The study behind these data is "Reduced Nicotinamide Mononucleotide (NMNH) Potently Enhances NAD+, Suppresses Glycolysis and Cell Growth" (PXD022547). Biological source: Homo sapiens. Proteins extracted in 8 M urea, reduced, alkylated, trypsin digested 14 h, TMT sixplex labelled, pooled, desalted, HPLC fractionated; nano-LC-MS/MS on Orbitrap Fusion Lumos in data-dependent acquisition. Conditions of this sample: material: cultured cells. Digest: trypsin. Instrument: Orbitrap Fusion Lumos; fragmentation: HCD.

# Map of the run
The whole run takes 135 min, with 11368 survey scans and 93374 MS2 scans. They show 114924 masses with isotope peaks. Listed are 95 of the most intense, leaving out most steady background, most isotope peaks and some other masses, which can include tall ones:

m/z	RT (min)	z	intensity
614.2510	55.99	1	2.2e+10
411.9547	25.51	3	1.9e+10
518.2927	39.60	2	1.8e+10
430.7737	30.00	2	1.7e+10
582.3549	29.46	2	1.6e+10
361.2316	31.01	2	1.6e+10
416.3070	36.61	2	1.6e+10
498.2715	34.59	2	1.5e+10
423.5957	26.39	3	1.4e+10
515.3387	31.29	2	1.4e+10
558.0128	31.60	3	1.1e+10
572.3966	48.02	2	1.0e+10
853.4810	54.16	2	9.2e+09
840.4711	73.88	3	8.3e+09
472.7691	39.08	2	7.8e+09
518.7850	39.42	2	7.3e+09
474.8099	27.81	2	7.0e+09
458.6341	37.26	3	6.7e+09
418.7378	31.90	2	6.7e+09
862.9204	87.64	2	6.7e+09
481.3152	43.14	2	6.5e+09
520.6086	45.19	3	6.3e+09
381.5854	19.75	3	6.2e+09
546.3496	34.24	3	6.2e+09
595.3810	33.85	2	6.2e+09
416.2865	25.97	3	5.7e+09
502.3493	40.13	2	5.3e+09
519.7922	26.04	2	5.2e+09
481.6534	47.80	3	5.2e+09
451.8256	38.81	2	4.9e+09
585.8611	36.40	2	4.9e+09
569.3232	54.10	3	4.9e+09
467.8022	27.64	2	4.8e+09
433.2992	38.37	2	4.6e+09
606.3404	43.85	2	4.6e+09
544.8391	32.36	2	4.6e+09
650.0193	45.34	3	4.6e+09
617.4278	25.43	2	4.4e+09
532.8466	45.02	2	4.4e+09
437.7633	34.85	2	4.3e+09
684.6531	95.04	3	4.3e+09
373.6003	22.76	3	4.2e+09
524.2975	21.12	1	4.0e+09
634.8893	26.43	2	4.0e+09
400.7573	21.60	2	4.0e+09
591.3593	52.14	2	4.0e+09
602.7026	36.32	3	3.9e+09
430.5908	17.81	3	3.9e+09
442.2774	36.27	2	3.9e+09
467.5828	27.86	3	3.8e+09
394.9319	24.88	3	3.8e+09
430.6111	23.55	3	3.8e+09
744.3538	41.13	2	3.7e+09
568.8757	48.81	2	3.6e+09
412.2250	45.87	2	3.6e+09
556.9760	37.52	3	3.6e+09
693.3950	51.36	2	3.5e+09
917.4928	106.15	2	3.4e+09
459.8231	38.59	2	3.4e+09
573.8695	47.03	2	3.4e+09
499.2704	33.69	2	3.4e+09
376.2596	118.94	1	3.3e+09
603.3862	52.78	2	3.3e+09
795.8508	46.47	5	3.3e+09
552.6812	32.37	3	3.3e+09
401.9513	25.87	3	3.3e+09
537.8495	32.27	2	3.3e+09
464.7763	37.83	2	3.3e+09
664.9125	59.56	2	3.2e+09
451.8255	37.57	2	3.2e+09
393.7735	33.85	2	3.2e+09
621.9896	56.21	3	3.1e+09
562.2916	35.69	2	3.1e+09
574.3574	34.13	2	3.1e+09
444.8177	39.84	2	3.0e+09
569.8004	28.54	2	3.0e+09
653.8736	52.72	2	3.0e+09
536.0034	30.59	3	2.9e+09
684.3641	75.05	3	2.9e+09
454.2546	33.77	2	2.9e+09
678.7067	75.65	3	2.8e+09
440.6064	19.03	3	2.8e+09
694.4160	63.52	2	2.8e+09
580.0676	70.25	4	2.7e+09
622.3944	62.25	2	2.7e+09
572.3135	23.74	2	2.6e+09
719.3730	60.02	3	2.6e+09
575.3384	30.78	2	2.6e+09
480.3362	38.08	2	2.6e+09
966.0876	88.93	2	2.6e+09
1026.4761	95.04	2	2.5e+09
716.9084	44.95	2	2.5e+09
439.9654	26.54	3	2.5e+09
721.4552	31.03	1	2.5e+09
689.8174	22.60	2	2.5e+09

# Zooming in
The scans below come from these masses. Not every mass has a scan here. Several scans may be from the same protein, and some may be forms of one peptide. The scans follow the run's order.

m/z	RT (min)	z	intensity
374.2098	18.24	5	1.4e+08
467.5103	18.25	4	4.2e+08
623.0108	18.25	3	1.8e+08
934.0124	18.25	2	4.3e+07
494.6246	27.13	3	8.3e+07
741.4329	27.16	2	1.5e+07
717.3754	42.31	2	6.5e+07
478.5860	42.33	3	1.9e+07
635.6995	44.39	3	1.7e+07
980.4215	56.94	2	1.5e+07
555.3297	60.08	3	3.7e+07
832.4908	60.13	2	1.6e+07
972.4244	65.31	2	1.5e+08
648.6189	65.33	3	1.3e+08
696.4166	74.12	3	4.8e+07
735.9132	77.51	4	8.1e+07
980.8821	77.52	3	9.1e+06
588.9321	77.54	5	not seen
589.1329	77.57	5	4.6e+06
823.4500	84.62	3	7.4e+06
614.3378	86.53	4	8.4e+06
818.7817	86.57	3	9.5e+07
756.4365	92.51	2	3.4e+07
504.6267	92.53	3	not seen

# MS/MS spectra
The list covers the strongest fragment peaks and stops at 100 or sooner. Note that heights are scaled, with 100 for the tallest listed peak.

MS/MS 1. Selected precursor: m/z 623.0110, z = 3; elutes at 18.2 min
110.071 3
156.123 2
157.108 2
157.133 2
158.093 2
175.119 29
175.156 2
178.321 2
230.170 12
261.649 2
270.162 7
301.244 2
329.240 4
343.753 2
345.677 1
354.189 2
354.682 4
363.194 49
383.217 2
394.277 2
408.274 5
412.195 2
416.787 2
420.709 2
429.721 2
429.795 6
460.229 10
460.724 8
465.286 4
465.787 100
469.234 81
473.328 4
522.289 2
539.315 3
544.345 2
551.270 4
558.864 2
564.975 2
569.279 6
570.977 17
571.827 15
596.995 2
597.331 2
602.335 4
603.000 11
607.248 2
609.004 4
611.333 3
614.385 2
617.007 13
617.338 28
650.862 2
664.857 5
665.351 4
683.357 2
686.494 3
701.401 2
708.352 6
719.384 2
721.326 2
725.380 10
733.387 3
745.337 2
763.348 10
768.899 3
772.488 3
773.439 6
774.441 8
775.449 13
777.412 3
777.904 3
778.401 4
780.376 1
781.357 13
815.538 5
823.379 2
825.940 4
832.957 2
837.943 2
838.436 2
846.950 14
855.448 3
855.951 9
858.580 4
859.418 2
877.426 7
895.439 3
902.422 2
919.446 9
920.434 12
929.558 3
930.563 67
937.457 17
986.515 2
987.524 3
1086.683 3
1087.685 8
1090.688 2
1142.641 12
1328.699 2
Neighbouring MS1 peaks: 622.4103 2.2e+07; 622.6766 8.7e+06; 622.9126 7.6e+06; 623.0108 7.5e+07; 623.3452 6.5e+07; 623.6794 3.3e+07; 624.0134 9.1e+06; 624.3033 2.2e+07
Best hit: [TMT6plex]-VK[TMT6plex]EDPDGEHARR, 0.99
Source protein: Heterogeneous nuclear ribonucleoprotein M (HNRNPM, P52272)
Matched peaks:
110.071: immonium H
157.108: y1-H2O
158.093: y1-NH3
175.119: y1
230.170: intact tag
261.649: y4-NH3++
270.162: y4++
301.244: a1
329.240: b1
343.753: b2++
354.189: y6-H2O++
354.682: y6-NH3++
363.194: y6++
408.274: b3++
412.195: y7-NH3++
420.709: y7++
460.229: y8-H2O++
460.724: y8-NH3++
465.787: b4++
469.234: y8++
522.289: y4-NH3
539.315: y4
571.827: b6++
602.335: K[TMT6plex]ED internal
607.248: PDGEHA internal
617.007: prec-H2O+++
617.338: prec-NH3+++
664.857: b8++
686.494: b2
708.352: y6-NH3
725.380: y6
733.387: b9++
768.899: b10++
815.538: b3
823.379: y7-NH3
837.943: b11-H2O++
838.436: b11-NH3++
846.950: b11++
919.446: y8-H2O
920.434: y8-NH3
930.563: b4
937.457: y8
1142.641: b6
1328.699: b8

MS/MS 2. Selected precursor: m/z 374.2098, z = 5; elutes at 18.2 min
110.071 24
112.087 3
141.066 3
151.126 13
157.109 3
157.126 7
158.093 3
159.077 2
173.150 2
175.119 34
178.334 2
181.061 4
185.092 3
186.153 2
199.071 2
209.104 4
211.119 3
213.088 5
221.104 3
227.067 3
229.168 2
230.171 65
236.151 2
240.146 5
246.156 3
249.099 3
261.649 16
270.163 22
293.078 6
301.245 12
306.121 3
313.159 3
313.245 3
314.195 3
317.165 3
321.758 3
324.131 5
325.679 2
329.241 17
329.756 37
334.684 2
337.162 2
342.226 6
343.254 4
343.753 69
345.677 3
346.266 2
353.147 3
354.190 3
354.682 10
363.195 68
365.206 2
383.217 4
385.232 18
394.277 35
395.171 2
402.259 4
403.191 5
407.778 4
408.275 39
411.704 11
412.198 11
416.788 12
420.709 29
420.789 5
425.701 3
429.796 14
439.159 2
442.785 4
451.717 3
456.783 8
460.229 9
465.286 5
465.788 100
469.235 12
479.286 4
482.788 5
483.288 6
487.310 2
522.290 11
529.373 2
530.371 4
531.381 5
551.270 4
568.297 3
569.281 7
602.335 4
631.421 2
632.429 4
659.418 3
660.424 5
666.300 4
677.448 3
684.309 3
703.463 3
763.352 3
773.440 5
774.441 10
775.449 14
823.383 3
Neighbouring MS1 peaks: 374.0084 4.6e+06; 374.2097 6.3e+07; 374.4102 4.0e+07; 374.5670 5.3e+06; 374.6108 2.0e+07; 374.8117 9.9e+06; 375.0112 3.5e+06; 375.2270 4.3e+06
The same neutral mass as scan 1, in a different charge state and at about the same time. The peaks in common include scan 1's b2++, b3++, b4++, y1, y4++, y6++, y7++ and y8++.
Best hit: [TMT6plex]-VK[TMT6plex]EDPDGEHARR, 0.99
Source protein: Heterogeneous nuclear ribonucleoprotein M (HNRNPM, P52272)
Matched peaks:
110.071: immonium H
112.087: immonium R-NH3
157.109: y1-H2O
158.093: y1-NH3
175.119: y1
185.092: DP-CO internal
209.104: HA internal
213.088: DP internal
230.171: intact tag
261.649: y4-NH3++
270.163: y4++
301.245: a1
306.121: GEH-H2O internal
313.159: y8+++
314.195: y2-NH3
324.131: GEH internal
325.679: y5-H2O++
329.241: b1
334.684: y5++
343.753: b2++
354.190: y6-H2O++
354.682: y6-NH3++
363.195: y6++
365.206: HAR internal
385.232: y3-NH3
395.171: GEHA internal
402.259: y3
408.275: b3++
411.704: y7-H2O++
412.198: y7-NH3++
420.709: y7++
439.159: DGEH internal
456.783: b4-H2O++
460.229: y8-H2O++
465.788: b4++
469.235: y8++
487.310: K[TMT6plex]E internal
522.290: y4-NH3
602.335: K[TMT6plex]ED internal
823.383: y7-NH3

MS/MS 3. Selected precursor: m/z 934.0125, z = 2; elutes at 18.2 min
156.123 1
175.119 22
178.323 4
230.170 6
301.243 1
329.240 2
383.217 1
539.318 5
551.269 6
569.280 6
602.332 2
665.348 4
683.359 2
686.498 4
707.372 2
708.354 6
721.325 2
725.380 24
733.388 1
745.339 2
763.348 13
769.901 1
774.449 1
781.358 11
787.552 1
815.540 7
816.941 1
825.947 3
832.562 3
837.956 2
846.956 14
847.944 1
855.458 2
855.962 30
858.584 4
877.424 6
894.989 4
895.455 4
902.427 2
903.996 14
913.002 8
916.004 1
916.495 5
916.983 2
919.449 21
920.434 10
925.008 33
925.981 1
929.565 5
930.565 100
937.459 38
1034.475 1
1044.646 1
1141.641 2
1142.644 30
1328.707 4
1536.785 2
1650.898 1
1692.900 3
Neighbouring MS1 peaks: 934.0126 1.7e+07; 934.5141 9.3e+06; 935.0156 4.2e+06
The same neutral mass as scan 1, in a different charge state and at about the same time. The peaks in common include that scan's b6, b8, b9++, b11++, y1, y4, y6 and y8.
Best hit: [TMT6plex]-VK[TMT6plex]EDPDGEHARR, 0.99
Source protein: Heterogeneous nuclear ribonucleoprotein M (HNRNPM, P52272)
Matched peaks:
175.119: y1
230.170: intact tag
301.243: a1
329.240: b1
539.318: y4
602.332: K[TMT6plex]ED internal
686.498: b2
707.372: y6-H2O
708.354: y6-NH3
725.380: y6
733.388: b9++
769.901: y11++
787.552: a3
815.540: b3
837.956: b11-H2O++
846.956: b11++
919.449: y8-H2O
920.434: y8-NH3
925.008: prec-H2O++
930.565: b4
937.459: y8
1034.475: y9-H2O
1142.644: b6
1328.707: b8
1692.900: b11

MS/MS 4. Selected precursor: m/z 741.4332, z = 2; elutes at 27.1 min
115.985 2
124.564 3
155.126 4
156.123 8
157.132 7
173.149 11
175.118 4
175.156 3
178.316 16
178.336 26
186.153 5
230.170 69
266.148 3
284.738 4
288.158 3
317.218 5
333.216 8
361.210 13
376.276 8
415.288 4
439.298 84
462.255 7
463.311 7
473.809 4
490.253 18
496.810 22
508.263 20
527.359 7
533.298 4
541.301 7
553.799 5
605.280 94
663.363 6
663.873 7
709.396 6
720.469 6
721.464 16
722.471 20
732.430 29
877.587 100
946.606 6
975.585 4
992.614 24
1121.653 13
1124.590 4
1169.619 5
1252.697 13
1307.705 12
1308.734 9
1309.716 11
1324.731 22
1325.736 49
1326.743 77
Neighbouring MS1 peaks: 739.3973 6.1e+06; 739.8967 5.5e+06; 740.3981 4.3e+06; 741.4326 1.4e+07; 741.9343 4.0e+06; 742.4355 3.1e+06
Best hit: [TMT6plex]-MEN[Deamidated]GK[TMT6plex]SK[TMT6plex], 0.95
Source protein: Heterogeneous nuclear ribonucleoprotein M (HNRNPM, P52272) (or a close relative)
Matched peaks:
230.170: intact tag
333.216: a1
361.210: b1
376.276: y1
415.288: GK[TMT6plex] internal
439.298: y4++
462.255: a2
463.311: y2
490.253: b2
496.810: y5++
553.799: b6++
605.280: b3
732.430: prec-H2O++
877.587: y4
975.585: y5-NH3
992.614: y5
1121.653: y6

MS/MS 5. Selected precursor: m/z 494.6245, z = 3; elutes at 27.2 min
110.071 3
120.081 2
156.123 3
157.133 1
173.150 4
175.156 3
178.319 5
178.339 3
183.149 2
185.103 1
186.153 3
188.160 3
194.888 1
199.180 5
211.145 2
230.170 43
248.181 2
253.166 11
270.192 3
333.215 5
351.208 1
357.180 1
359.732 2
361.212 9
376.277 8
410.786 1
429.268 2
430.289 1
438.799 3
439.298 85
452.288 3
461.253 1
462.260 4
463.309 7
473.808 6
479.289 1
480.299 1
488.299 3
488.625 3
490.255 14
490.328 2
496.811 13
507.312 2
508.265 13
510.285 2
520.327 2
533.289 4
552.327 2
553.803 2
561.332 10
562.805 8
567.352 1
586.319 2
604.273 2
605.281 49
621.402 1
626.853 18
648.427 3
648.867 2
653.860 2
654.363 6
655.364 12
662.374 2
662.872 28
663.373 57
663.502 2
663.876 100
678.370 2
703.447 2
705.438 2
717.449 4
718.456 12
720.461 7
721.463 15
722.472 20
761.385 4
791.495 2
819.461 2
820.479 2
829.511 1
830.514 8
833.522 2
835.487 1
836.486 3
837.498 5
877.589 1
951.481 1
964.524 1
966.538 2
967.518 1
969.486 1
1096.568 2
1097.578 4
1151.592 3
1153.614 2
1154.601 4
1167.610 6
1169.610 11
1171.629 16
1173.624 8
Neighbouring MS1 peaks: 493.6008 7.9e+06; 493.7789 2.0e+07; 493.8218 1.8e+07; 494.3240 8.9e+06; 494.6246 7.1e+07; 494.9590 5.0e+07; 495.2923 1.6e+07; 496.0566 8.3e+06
Same neutral mass as scan 4, in a different charge state and at about the same time. Shared peaks include scan 4's b2, b3, b6++, y1, y2, y4, y4++ and y5++.
Best hit: [TMT6plex]-MEN[Deamidated]GK[TMT6plex]SK[TMT6plex], 0.99
Source protein: Heterogeneous nuclear ribonucleoprotein M (HNRNPM, P52272) (or a close relative)
Matched peaks:
230.170: intact tag
333.215: a1
361.212: b1
376.277: y1
410.786: y3++
430.289: y4-H2O++
439.298: y4++
462.260: a2
463.309: y2
488.299: y5-NH3++
488.625: prec-H2O+++
490.255: b2
496.811: y5++
510.285: b5++
552.327: y6-H2O++
553.803: b6++
561.332: y6++
605.281: b3
877.589: y4

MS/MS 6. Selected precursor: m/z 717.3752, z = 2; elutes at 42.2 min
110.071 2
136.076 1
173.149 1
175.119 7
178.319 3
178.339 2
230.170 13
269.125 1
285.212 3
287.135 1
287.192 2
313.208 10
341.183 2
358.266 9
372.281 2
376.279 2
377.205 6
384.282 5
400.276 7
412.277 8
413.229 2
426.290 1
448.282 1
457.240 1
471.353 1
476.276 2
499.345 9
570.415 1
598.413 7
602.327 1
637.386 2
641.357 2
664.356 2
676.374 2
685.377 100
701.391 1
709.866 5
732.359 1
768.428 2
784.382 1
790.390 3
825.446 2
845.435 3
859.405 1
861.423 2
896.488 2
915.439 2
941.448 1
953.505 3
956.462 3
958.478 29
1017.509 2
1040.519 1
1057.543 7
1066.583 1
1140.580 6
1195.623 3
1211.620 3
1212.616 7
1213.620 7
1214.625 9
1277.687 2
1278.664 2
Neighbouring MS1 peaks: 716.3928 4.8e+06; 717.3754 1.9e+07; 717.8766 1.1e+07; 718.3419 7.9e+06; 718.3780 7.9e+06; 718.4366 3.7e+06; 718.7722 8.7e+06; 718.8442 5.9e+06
Best hit: [TMT6plex]-M[Oxidation]VPAGMGAGLER, 0.99
Source protein: Heterogeneous nuclear ribonucleoprotein M (HNRNPM, P52272)
Matched peaks:
175.119: y1
230.170: intact tag
287.135: y2-NH3
377.205: b1
412.277: b2-CH4SO
448.282: a2
457.240: y4-NH3
476.276: b2
602.327: y6
637.386: b5-CH4SO
685.377: prec-CH4SO++
701.391: b5
768.428: b6-CH4SO
790.390: y8
825.446: b7-CH4SO
861.423: y9
896.488: b8-CH4SO
941.448: y10-NH3
953.505: b9-CH4SO
958.478: y10
1017.509: b9
1040.519: y11-NH3
1057.543: y11

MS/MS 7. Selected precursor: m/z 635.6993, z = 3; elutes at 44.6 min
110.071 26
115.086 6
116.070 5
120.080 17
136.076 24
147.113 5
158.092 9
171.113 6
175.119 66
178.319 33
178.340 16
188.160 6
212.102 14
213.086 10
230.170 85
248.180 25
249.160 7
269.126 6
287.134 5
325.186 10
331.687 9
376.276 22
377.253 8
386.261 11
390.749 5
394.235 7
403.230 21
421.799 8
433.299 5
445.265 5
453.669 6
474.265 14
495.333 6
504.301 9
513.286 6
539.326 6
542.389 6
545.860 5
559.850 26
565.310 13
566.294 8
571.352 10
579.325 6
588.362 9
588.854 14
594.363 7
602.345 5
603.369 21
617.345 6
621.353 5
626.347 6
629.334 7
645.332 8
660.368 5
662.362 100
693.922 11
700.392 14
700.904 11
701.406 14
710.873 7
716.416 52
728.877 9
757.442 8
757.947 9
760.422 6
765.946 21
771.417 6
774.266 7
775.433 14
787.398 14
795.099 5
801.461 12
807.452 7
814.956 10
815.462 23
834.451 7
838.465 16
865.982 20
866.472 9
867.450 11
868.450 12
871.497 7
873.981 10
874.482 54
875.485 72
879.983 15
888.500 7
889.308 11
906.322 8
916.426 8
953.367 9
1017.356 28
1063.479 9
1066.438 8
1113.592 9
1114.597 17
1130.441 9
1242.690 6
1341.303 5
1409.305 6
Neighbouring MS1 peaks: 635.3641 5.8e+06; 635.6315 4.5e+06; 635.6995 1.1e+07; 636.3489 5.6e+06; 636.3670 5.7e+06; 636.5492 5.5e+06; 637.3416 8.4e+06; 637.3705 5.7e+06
Best hit: [TMT6plex]-GVVK[TMT6plex]FESPEVAER, 0.99
Source protein: Heterogeneous nuclear ribonucleoprotein M (HNRNPM, P52272)
Matched peaks:
120.080: immonium F
158.092: y1-NH3
175.119: y1
230.170: intact tag
287.134: y2-NH3
386.261: b2
421.799: b4++
474.265: y4
495.333: b5++
559.850: b6++
594.363: b7-H2O++
603.369: b7++
710.873: y10++
716.416: b9++
757.442: b10-NH3++
757.947: b10-NH3++ 13C
760.422: y11++
765.946: b10++
787.398: y7
801.461: b11++
865.982: b12++
916.426: y8

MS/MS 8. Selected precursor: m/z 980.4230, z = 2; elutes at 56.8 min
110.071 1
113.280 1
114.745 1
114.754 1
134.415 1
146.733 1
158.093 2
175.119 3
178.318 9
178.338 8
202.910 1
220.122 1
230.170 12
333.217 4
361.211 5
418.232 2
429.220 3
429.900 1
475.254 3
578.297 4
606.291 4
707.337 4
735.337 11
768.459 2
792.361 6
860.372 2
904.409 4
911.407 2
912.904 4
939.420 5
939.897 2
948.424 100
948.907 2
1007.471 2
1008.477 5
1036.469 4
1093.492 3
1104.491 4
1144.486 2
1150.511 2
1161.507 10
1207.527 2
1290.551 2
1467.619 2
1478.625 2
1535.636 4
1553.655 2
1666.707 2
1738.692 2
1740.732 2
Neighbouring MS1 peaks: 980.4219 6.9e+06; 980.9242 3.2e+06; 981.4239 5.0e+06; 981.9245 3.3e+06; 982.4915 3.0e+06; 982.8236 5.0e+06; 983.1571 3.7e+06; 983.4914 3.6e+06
Best hit: [TMT6plex]-MGGMEGPFGGGMENM[Oxidation]GR, 0.85 / [TMT6plex]-MGGMEGPFGGGM[Oxidation]ENMGR, 0.10
Same sequence; the site is what is uncertain.
Source protein: Heterogeneous nuclear ribonucleoprotein M (HNRNPM, P52272)
Matched peaks (first sequence):
158.093: y1-NH3
175.119: y1
230.170: intact tag
333.217: a1
361.211: b1
418.232: b2
429.220: y4-CH4SO
475.254: b3
578.297: a4
606.291: b4
707.337: a5
735.337: b5
792.361: b6
948.424: prec-CH4SO++
1008.477: a8
1036.469: b8
1093.492: b9
1104.491: y11-CH4SO
1150.511: b10
1161.507: y12-CH4SO
1207.527: b11
1290.551: y13-CH4SO
1467.619: b13
1535.636: y16-CH4SO

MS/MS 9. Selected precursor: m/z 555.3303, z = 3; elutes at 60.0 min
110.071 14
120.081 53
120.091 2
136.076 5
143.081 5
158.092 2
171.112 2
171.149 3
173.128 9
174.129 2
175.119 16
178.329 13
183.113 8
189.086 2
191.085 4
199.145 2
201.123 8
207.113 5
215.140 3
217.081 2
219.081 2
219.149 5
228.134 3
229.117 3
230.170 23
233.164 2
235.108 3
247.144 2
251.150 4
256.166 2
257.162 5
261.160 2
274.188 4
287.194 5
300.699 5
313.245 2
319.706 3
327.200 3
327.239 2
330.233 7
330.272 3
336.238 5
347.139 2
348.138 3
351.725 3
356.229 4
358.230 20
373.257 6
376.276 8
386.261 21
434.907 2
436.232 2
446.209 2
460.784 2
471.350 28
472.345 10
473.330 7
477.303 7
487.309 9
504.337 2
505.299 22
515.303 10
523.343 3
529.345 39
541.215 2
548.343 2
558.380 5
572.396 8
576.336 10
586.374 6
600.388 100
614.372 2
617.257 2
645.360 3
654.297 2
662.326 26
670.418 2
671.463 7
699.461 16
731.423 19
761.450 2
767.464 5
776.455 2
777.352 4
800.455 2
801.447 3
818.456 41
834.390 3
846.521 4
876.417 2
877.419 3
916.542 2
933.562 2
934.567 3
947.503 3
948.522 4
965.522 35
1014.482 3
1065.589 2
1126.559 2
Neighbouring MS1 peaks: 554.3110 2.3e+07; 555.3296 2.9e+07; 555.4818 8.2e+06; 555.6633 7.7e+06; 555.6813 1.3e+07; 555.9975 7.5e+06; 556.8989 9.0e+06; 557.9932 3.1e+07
Best hit: LK[TMT6plex]EVFSMAGVVVR, 0.99
Source protein: Heterogeneous nuclear ribonucleoprotein M (HNRNPM, P52272)
Matched peaks:
120.081: immonium F
158.092: y1-NH3
171.149: VV-CO internal
175.119: y1
191.085: SM-CO internal
199.145: VV internal
201.123: EV-CO internal
207.113: FS-CO internal
219.081: SM internal
219.149: VF-CO internal
228.134: AGV internal
229.117: EV internal
230.170: intact tag
235.108: FS internal
247.144: VF internal
256.166: GVV internal
257.162: y2-NH3
274.188: y2
300.699: b3++
327.200: AGVV internal
347.139: SMAG internal
356.229: y3-NH3
373.257: y3
471.350: b2
487.309: K[TMT6plex]E internal
529.345: y5
572.396: a3
586.374: K[TMT6plex]EV internal
600.388: b3
671.463: a4
699.461: b4
731.423: y7
818.456: y8
846.521: b5
916.542: b6-NH3
933.562: b6
965.522: y9

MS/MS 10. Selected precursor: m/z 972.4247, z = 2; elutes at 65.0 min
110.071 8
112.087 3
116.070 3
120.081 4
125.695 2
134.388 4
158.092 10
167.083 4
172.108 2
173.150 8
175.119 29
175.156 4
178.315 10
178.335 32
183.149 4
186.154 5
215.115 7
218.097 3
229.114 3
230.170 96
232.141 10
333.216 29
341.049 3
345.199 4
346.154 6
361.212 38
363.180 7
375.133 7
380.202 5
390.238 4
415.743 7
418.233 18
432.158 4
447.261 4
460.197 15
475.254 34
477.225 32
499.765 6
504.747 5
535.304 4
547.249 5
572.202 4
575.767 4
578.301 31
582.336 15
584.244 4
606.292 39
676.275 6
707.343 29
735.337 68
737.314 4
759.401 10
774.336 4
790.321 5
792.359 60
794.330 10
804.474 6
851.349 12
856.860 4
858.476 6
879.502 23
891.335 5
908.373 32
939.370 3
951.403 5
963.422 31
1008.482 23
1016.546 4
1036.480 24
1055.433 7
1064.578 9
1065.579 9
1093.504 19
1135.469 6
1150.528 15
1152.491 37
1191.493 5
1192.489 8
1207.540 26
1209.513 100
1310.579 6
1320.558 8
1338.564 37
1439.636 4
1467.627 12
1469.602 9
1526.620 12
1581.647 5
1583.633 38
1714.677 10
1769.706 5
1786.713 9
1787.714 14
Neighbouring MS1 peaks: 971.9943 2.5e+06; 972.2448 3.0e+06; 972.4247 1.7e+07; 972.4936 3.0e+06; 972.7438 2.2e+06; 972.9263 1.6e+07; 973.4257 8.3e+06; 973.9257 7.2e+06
Relative to scan 8, the neutral mass is about 16.00 Da lighter. Recurring here: that scan's b5, b6, b8, b9, b10, b11, b13 and y1.
Best hit: [TMT6plex]-MGGMEGPFGGGMENMGR, 0.99
Source protein: Heterogeneous nuclear ribonucleoprotein M (HNRNPM, P52272)
Matched peaks:
112.087: immonium R-NH3
120.081: immonium F
158.092: y1-NH3
175.119: y1
215.115: y2-NH3
230.170: intact tag
232.141: y2
333.216: a1
346.154: y3-NH3
361.212: b1
363.180: y3
375.133: MEN internal
390.238: a2
418.233: b2
432.158: GMEN internal
447.261: a3
460.197: y4-NH3
475.254: b3
477.225: y4
578.301: a4
606.292: b4
707.343: a5
735.337: b5
737.314: y6
792.359: b6
794.330: y7
851.349: y8
891.335: y9-NH3
908.373: y9
963.422: prec-H2O++
1008.482: a8
1036.480: b8
1055.433: y10
1093.504: b9
1135.469: y11-NH3
1150.528: b10
1152.491: y11
1191.493: y12-H2O
1192.489: y12-NH3
1207.540: b11
1209.513: y12
1320.558: b12-H2O
1439.636: a13
1467.627: b13
1469.602: y14
1526.620: y15
1583.633: y16

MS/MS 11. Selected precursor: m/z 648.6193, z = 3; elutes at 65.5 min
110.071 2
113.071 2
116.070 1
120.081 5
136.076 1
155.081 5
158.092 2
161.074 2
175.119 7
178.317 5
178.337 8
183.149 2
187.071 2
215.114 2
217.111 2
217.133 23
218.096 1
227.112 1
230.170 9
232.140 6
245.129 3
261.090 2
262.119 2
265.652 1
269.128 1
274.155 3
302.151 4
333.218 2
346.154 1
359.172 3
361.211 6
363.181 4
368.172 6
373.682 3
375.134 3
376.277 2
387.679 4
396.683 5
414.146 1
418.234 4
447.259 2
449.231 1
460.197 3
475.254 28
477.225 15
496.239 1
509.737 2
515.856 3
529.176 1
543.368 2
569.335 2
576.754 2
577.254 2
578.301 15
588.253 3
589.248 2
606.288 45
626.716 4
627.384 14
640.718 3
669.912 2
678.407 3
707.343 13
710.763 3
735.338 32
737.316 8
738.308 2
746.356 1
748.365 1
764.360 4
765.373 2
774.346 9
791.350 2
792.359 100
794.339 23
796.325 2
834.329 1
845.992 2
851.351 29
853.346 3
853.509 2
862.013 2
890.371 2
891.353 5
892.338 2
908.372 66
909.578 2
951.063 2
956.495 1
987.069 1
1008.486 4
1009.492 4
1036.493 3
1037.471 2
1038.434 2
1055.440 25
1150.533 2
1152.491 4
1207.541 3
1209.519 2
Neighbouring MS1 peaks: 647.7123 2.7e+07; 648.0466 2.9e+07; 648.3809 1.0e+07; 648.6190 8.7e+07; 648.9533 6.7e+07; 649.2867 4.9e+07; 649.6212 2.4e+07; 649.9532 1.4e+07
Same neutral mass as scan 10, at another charge and at about the same time. Shared peaks include scan 10's y4, y6, y7, y8, y9, y10, y11 and y12.
Best hit: [TMT6plex]-MGGMEGPFGGGMENMGR, 0.99
Source protein: Heterogeneous nuclear ribonucleoprotein M (HNRNPM, P52272)
Matched peaks:
120.081: immonium F
155.081: GP internal
158.092: y1-NH3
175.119: y1
187.071: EG internal
215.114: y2-NH3
217.133: PF-CO internal
230.170: intact tag
232.140: y2
245.129: PF internal
261.090: ME internal
262.119: FGG internal
302.151: GPF internal
333.218: a1
346.154: y3-NH3
359.172: GPFG internal
361.211: b1
363.181: y3
375.134: MEN internal
418.234: b2
447.259: a3
460.197: y4-NH3
475.254: b3
477.225: y4
576.754: y11++
578.301: a4
588.253: y5-H2O
589.248: y5-NH3
606.288: b4
707.343: a5
735.338: b5
737.316: y6
764.360: a6
774.346: b6-H2O
792.359: b6
794.339: y7
834.329: y8-NH3
851.351: y8
890.371: y9-H2O
891.353: y9-NH3
908.372: y9
1008.486: a8
1009.492: a8 13C
1036.493: b8
1055.440: y10
1150.533: b10
1152.491: y11
1207.541: b11
1209.519: y12

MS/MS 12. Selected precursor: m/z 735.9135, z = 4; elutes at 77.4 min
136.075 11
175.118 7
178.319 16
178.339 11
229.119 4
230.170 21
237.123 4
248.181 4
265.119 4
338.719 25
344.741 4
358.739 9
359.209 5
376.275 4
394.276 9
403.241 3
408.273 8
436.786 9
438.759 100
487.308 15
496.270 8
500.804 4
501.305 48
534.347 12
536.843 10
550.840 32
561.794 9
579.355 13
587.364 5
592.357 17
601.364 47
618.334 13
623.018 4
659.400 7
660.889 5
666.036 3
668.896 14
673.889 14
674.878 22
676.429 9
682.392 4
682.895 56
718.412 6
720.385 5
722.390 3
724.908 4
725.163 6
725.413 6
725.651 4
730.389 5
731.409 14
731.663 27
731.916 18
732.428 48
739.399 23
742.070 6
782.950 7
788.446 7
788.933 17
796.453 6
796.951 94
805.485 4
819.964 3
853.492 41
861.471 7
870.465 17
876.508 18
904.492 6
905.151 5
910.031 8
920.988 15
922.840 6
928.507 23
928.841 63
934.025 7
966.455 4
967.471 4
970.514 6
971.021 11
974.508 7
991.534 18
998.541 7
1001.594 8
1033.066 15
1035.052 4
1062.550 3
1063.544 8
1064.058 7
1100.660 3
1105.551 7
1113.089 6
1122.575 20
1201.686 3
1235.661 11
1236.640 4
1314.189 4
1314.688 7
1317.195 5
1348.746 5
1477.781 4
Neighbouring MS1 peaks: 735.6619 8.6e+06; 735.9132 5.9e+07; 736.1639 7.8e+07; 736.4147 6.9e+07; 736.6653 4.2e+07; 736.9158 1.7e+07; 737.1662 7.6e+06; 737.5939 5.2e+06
Best hit: [TMT6plex]-EK[TMT6plex]VGEVTYVELLMDAEGK[TMT6plex]SR, 0.99
Source protein: Heterogeneous nuclear ribonucleoprotein M (HNRNPM, P52272)
Matched peaks:
136.075: immonium Y
175.118: y1
229.119: EV internal
230.170: intact tag
237.123: TY-CO internal
265.119: TY internal
338.719: y4++
358.739: b2++
359.209: b1
403.241: y5++
408.273: b3++
436.786: b4++
438.759: y6++
496.270: y7++
501.305: b5++
550.840: b6++
561.794: y8++
592.357: b7-H2O++
601.364: b7++
618.334: y9++
659.400: y4-NH3
673.889: b8-H2O++
674.878: y10++
676.429: y4
682.895: b8++
730.389: y11-H2O++
731.409: prec-H2O++++
731.663: prec-NH3++++
731.916: prec-NH3++++ 13C
732.428: b9++
739.399: y11++
788.446: y5-NH3
788.933: y12++
796.951: b10++
853.492: b11++
861.471: y19+++
870.465: y13++
876.508: y6
910.031: b12++
920.988: y14++
922.840: b19+++
970.514: y15++
971.021: y15++ 13C
974.508: y7-NH3
991.534: y7
1001.594: b5
1033.066: b14++
1035.052: y16++
1063.544: y17++
1100.660: b6
1105.551: y8-NH3
1113.089: y18++
1122.575: y8
1235.661: y9
1348.746: y10
1477.781: y11

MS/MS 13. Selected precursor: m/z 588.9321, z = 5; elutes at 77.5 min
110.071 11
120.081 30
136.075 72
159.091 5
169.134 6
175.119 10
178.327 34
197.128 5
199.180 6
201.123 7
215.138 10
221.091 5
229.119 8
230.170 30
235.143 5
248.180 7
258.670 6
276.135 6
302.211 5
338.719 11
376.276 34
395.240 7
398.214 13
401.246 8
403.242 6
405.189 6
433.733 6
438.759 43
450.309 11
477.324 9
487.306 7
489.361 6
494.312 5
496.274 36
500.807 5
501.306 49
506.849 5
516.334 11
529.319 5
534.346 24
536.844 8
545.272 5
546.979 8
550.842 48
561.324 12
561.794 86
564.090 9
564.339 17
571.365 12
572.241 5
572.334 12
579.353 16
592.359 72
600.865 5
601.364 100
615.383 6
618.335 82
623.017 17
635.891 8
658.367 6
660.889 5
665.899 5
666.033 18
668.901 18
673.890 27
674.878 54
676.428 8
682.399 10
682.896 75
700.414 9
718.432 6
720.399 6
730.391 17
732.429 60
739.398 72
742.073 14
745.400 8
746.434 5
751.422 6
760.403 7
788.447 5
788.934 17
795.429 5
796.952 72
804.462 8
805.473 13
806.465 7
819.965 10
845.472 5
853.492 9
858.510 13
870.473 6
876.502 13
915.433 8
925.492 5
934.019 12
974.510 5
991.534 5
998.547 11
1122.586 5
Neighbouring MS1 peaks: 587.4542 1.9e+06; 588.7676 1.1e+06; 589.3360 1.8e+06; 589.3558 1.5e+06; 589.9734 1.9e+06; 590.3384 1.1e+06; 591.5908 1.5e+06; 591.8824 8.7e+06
Same neutral mass as scan 12, at another charge and at about the same time. The peaks in common include scan 12's y7++, y8, y8++, y9++, y10++, y11++, y12++ and y13++.
Best hit: [TMT6plex]-EK[TMT6plex]VGEVTYVELLMDAEGK[TMT6plex]SR, 0.99
Source protein: Heterogeneous nuclear ribonucleoprotein M (HNRNPM, P52272)
Matched peaks:
136.075: immonium Y
175.119: y1
201.123: VT internal
229.119: EV internal
230.170: intact tag
338.719: y4++
403.242: y5++
438.759: y6++
496.274: y7++
501.306: b5++
550.842: b6++
561.794: y8++
592.359: b7-H2O++
601.364: b7++
618.335: y9++
673.890: b8-H2O++
674.878: y10++
676.428: y4
682.896: b8++
730.391: y11-H2O++
732.429: b9++
739.398: y11++
788.447: y5-NH3
788.934: y12++
796.952: b10++
805.473: y5
853.492: b11++
870.473: y13++
876.502: y6
974.510: y7-NH3
991.534: y7
1122.586: y8

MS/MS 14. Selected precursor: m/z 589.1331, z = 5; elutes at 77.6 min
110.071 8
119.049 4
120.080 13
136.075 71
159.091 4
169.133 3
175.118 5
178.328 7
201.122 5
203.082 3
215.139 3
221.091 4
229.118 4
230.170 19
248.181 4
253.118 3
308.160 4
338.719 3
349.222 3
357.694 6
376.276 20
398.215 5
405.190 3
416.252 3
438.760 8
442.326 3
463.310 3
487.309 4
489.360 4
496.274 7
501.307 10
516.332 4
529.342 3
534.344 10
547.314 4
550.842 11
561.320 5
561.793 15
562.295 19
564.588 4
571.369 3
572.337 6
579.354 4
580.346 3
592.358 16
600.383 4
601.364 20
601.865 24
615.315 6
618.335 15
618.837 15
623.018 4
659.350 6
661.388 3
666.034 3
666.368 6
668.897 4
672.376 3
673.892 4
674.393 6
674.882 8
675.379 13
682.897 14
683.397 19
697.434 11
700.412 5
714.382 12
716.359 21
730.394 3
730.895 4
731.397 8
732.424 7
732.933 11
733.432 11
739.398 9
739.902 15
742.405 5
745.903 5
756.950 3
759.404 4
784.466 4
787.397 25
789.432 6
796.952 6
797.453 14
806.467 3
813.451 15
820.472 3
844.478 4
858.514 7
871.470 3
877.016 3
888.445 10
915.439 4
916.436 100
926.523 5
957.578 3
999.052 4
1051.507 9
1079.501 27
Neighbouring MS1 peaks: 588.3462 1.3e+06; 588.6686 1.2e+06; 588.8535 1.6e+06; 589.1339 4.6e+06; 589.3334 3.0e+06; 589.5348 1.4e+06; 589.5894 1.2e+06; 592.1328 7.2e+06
Best hit: [TMT6plex]-EK[TMT6plex]VGEVTYVELLMDAEGK[TMT6plex]SR at M+1, 0.99
Source protein: Heterogeneous nuclear ribonucleoprotein M (HNRNPM, P52272)
Matched peaks:
136.075: immonium Y
175.118: y1
230.170: intact tag
338.719: y4++
438.760: y6++
496.274: y7++
501.307: b5++
550.842: b6++
561.793: y8++
562.295: y8++ 13C
592.358: b7-H2O++
601.364: b7++
601.865: b7++ 13C
618.335: y9++
618.837: y9++ 13C
666.368: y10-NH3++
673.892: b8-H2O++
674.393: b8-H2O++ 13C
674.882: y10++
675.379: y10++ 13C
682.897: b8++
683.397: b8++ 13C
730.394: y11-H2O++
730.895: y11-H2O++ 13C
732.424: b9++
739.398: y11++
739.902: y11++ 13C
796.952: b10++
797.453: b10++ 13C

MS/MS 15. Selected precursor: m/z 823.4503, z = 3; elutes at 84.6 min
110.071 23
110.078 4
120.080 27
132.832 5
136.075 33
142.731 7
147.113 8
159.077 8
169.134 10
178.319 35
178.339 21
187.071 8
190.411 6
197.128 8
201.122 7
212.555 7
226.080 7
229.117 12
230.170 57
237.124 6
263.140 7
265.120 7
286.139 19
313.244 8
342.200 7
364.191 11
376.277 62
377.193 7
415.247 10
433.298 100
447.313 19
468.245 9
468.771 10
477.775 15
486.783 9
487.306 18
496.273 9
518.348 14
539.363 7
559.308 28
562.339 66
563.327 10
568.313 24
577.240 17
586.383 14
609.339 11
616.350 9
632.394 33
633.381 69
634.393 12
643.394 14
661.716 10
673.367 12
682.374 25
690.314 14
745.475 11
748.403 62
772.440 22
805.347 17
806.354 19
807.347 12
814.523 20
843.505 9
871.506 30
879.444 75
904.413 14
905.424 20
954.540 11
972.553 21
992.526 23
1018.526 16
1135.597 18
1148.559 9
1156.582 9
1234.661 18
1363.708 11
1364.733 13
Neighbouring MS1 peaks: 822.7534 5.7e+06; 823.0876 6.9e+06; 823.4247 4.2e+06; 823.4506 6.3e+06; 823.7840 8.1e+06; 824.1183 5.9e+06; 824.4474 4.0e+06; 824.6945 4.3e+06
Best hit: EK[TMT6plex]VGEVTYVELLMDAEGK[TMT6plex], 0.98
Source protein: Heterogeneous nuclear ribonucleoprotein M (HNRNPM, P52272)
Matched peaks:
136.075: immonium Y
159.077: GE-CO internal
187.071: GE internal
201.122: VT internal
229.117: EV internal
230.170: intact tag
237.124: TY-CO internal
263.140: YV internal
265.120: TY internal
286.139: VGE internal
342.200: VEL internal
376.277: y1
433.298: y2
477.775: b7-H2O++
486.783: b7++
487.306: b2
559.308: b8-H2O++
562.339: y3
568.313: b8++
586.383: b3
609.339: b9-NH3++
616.350: y4-NH3
633.381: y4
643.394: b4
673.367: b10-H2O++
682.374: b10++
748.403: y5
772.440: b5
871.506: b6
879.444: y6
954.540: b7-H2O
972.553: b7
992.526: y7
1018.526: b16++
1234.661: y9
1363.708: b10

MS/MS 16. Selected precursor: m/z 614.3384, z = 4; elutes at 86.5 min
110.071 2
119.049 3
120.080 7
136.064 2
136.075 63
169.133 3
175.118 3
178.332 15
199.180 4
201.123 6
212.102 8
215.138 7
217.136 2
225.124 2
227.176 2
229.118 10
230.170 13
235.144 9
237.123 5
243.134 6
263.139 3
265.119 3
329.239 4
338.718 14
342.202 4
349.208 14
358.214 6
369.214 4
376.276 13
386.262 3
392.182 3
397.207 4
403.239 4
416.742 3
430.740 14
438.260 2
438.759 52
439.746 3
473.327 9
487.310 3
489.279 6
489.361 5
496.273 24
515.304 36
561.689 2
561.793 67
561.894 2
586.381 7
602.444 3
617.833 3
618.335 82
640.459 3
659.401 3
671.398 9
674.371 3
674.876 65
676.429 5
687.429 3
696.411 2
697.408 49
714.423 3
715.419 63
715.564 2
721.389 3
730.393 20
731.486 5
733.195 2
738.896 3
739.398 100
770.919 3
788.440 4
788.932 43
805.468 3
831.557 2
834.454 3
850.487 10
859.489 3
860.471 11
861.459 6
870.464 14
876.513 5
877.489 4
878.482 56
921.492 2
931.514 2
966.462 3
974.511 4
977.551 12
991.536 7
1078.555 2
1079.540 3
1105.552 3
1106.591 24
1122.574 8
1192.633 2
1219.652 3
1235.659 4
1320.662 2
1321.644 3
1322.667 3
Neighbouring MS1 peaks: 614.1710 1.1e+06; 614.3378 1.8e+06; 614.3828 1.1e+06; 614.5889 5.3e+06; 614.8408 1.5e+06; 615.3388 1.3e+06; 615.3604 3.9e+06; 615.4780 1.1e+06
Relative to scan 13, this peptide measures about 486.30 Da lighter. The peaks in common include scan 13's y7++, y8, y8++, y9++, y10++, y11++, y12++ and y13++.
Best hit: [TMT6plex]-VGEVTYVELLMDAEGK[TMT6plex]SR, 0.99
Source protein: Heterogeneous nuclear ribonucleoprotein M (HNRNPM, P52272)
Matched peaks:
136.075: immonium Y
175.118: y1
199.180: LL-CO internal
201.123: VT internal
215.138: EL-CO internal
225.124: EL-H2O internal
227.176: LL internal
229.118: EV internal
230.170: intact tag
235.144: YV-CO internal
237.123: TY-CO internal
243.134: EL internal
263.139: YV internal
265.119: TY internal
329.239: b1
338.718: y4++
342.202: VEL internal
358.214: LLM internal
386.262: b2
392.182: YVE internal
403.239: y5++
438.759: y6++
487.310: a3
496.273: y7++
515.304: b3
561.793: y8++
618.335: y9++
659.401: y4-NH3
674.876: y10++
676.429: y4
687.429: a5
697.408: b5-H2O
715.419: b5
730.393: y11-H2O++
739.398: y11++
788.440: y5-NH3
788.932: y12++
805.468: y5
850.487: a6
859.489: y6-NH3
860.471: b6-H2O
861.459: y13-H2O++
870.464: y13++
876.513: y6
878.482: b6
974.511: y7-NH3
977.551: b7
991.536: y7
1105.552: y8-NH3
1106.591: b8
1122.574: y8
1235.659: y9

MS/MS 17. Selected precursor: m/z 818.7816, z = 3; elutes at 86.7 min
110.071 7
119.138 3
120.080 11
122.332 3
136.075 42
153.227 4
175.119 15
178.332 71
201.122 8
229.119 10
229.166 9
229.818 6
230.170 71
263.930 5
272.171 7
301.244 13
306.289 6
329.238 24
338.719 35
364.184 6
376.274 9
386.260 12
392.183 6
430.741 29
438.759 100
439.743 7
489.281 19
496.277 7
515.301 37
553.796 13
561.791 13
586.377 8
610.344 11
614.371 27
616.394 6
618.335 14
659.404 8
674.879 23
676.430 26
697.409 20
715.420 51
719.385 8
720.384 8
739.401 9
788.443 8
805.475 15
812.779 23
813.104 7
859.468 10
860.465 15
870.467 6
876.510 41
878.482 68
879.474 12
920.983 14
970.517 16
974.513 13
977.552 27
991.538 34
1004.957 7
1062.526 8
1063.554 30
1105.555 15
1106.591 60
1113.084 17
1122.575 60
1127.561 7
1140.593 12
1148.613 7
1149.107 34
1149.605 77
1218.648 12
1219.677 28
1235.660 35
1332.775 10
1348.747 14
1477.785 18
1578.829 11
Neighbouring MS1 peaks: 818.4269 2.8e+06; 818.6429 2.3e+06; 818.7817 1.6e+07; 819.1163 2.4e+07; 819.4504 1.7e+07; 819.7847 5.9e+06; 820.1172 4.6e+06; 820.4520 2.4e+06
The same neutral mass as scan 16, at another charge and at about the same time. The peaks in common include that scan's y7++, y8, y8++, y9, y9++, y10++, y11++ and y13++.
Best hit: [TMT6plex]-VGEVTYVELLMDAEGK[TMT6plex]SR, 0.99
Source protein: Heterogeneous nuclear ribonucleoprotein M (HNRNPM, P52272)
Matched peaks:
136.075: immonium Y
175.119: y1
201.122: VT internal
229.119: EV internal
230.170: intact tag
301.244: a1
329.238: b1
338.719: y4++
364.184: VTY internal
386.260: b2
392.183: YVE internal
438.759: y6++
496.277: y7++
515.301: b3
561.791: y8++
586.377: a4
614.371: b4
618.335: y9++
659.404: y4-NH3
674.879: y10++
676.430: y4
697.409: b5-H2O
715.420: b5
739.401: y11++
788.443: y5-NH3
805.475: y5
812.779: prec-H2O+++
813.104: prec-NH3+++
860.465: b6-H2O
870.467: y13++
876.510: y6
878.482: b6
920.983: y14++
970.517: y15++
974.513: y7-NH3
977.552: b7
991.538: y7
1063.554: y17++
1105.555: y8-NH3
1106.591: b8
1122.575: y8
1218.648: y9-NH3
1219.677: b9
1235.660: y9
1332.775: b10
1348.747: y10
1477.785: y11
1578.829: b12

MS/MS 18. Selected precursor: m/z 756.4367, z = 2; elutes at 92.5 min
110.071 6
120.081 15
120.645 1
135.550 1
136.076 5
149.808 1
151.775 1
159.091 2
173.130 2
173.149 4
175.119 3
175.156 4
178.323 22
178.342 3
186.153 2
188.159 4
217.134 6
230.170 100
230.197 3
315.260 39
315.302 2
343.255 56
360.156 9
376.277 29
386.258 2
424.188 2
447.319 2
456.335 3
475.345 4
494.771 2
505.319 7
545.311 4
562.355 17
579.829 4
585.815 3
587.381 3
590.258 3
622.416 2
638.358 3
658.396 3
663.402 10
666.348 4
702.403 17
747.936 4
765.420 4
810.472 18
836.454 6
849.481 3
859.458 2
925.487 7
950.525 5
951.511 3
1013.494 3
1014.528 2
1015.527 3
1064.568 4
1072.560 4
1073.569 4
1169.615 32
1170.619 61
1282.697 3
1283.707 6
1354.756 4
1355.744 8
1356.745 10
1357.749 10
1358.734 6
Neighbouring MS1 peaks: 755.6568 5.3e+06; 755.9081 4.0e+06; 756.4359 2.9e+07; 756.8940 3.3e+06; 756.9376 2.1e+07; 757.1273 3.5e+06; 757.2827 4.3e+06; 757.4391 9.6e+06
Best hit: [TMT6plex]-LPFDFTWK[TMT6plex], 0.99
Source protein: Heterogeneous nuclear ribonucleoprotein M (HNRNPM, P52272)
Matched peaks:
120.081: immonium F
159.091: immonium W
230.170: intact tag
315.260: a1
343.255: b1
360.156: PFD internal
376.277: y1
562.355: y2
587.381: b3
663.402: y3
702.403: b4
747.936: prec-NH3++
810.472: y4
849.481: b5
925.487: y5
950.525: b6
1072.560: y6
1073.569: y6 13C
1169.615: y7

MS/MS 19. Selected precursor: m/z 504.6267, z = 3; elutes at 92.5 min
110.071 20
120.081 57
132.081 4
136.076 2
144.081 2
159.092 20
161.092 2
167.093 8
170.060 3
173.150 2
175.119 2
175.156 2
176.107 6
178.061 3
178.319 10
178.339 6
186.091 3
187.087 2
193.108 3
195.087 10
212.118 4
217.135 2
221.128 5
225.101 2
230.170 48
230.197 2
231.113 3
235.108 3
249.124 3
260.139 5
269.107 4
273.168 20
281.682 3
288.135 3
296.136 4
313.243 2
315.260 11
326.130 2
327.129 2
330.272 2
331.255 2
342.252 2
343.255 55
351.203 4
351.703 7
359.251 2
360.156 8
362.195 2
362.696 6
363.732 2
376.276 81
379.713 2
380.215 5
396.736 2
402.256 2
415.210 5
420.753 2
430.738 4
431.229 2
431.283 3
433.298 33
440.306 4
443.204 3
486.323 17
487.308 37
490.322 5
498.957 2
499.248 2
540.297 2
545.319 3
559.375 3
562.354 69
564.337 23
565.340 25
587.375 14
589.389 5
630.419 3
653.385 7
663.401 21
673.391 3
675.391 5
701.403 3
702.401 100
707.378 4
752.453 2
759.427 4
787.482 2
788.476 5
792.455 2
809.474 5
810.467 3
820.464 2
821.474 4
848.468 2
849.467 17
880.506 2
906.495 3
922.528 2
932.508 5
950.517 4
The same neutral mass as scan 18, at another charge and at about the same time. Recurring here: that scan's b3, b4, b5, b6, y1, y2, y3 and y4.
Best hit: [TMT6plex]-LPFDFTWK[TMT6plex], 0.99
Source protein: Heterogeneous nuclear ribonucleoprotein M (HNRNPM, P52272)
Matched peaks:
120.081: immonium F
159.092: immonium W
221.128: FT-CO internal
230.170: intact tag
231.113: FT-H2O internal
249.124: FT internal
260.139: TW-CO internal
273.168: y2-NH3++
281.682: y2++
288.135: TW internal
315.260: a1
343.255: b1
359.251: y1-NH3
360.156: PFD internal
376.276: y1
396.736: y4-H2O++
440.306: b2
559.375: a3
562.354: y2
587.375: b3
663.401: y3
702.401: b4
792.455: y4-H2O
810.467: y4
821.474: a5
849.467: b5
922.528: a6
932.508: b6-H2O
950.517: b6

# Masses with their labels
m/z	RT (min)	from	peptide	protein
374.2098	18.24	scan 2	[TMT6plex]-VK[TMT6plex]EDPDGEHARR	HNRNPM
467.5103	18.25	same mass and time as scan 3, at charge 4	[TMT6plex]-VK[TMT6plex]EDPDGEHARR	HNRNPM
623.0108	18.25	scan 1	[TMT6plex]-VK[TMT6plex]EDPDGEHARR	HNRNPM
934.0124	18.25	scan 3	[TMT6plex]-VK[TMT6plex]EDPDGEHARR	HNRNPM
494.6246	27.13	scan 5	[TMT6plex]-MEN[Deamidated]GK[TMT6plex]SK[TMT6plex]	HNRNPM (or a close relative)
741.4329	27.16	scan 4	[TMT6plex]-MEN[Deamidated]GK[TMT6plex]SK[TMT6plex]	HNRNPM (or a close relative)
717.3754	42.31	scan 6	[TMT6plex]-M[Oxidation]VPAGMGAGLER	HNRNPM
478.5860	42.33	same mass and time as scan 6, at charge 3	[TMT6plex]-M[Oxidation]VPAGMGAGLER	HNRNPM
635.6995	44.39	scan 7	[TMT6plex]-GVVK[TMT6plex]FESPEVAER	HNRNPM
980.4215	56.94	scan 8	[TMT6plex]-MGGMEGPFGGGMENM[Oxidation]GR (site uncertain)	HNRNPM
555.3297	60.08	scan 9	LK[TMT6plex]EVFSMAGVVVR	HNRNPM
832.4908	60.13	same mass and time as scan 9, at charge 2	LK[TMT6plex]EVFSMAGVVVR	HNRNPM
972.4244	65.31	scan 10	[TMT6plex]-MGGMEGPFGGGMENMGR	HNRNPM
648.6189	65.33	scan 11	[TMT6plex]-MGGMEGPFGGGMENMGR	HNRNPM
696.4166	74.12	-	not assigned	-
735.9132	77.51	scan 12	[TMT6plex]-EK[TMT6plex]VGEVTYVELLMDAEGK[TMT6plex]SR	HNRNPM
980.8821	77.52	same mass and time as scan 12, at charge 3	[TMT6plex]-EK[TMT6plex]VGEVTYVELLMDAEGK[TMT6plex]SR	HNRNPM
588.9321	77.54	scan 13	[TMT6plex]-EK[TMT6plex]VGEVTYVELLMDAEGK[TMT6plex]SR	HNRNPM
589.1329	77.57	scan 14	[TMT6plex]-EK[TMT6plex]VGEVTYVELLMDAEGK[TMT6plex]SR at M+1	HNRNPM
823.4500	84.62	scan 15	EK[TMT6plex]VGEVTYVELLMDAEGK[TMT6plex]	HNRNPM
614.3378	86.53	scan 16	[TMT6plex]-VGEVTYVELLMDAEGK[TMT6plex]SR	HNRNPM
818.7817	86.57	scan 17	[TMT6plex]-VGEVTYVELLMDAEGK[TMT6plex]SR	HNRNPM
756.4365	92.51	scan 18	[TMT6plex]-LPFDFTWK[TMT6plex]	HNRNPM
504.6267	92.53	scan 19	[TMT6plex]-LPFDFTWK[TMT6plex]	HNRNPM

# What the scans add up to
- Scans 1, 2, 3, 4, 5, 6, 7, 8, 9, 10, 11, 12, 13, 14, 15, 16, 17, 18 and 19: 10 peptides of Heterogeneous nuclear ribonucleoprotein M (HNRNPM, P52272). These scans cover residues 93-112, 144-155, 220-232, 346-362, 532-543, 660-667, 686-692 and 695-707 of its 730 residues. 1 of the peptides could also come from a close relative.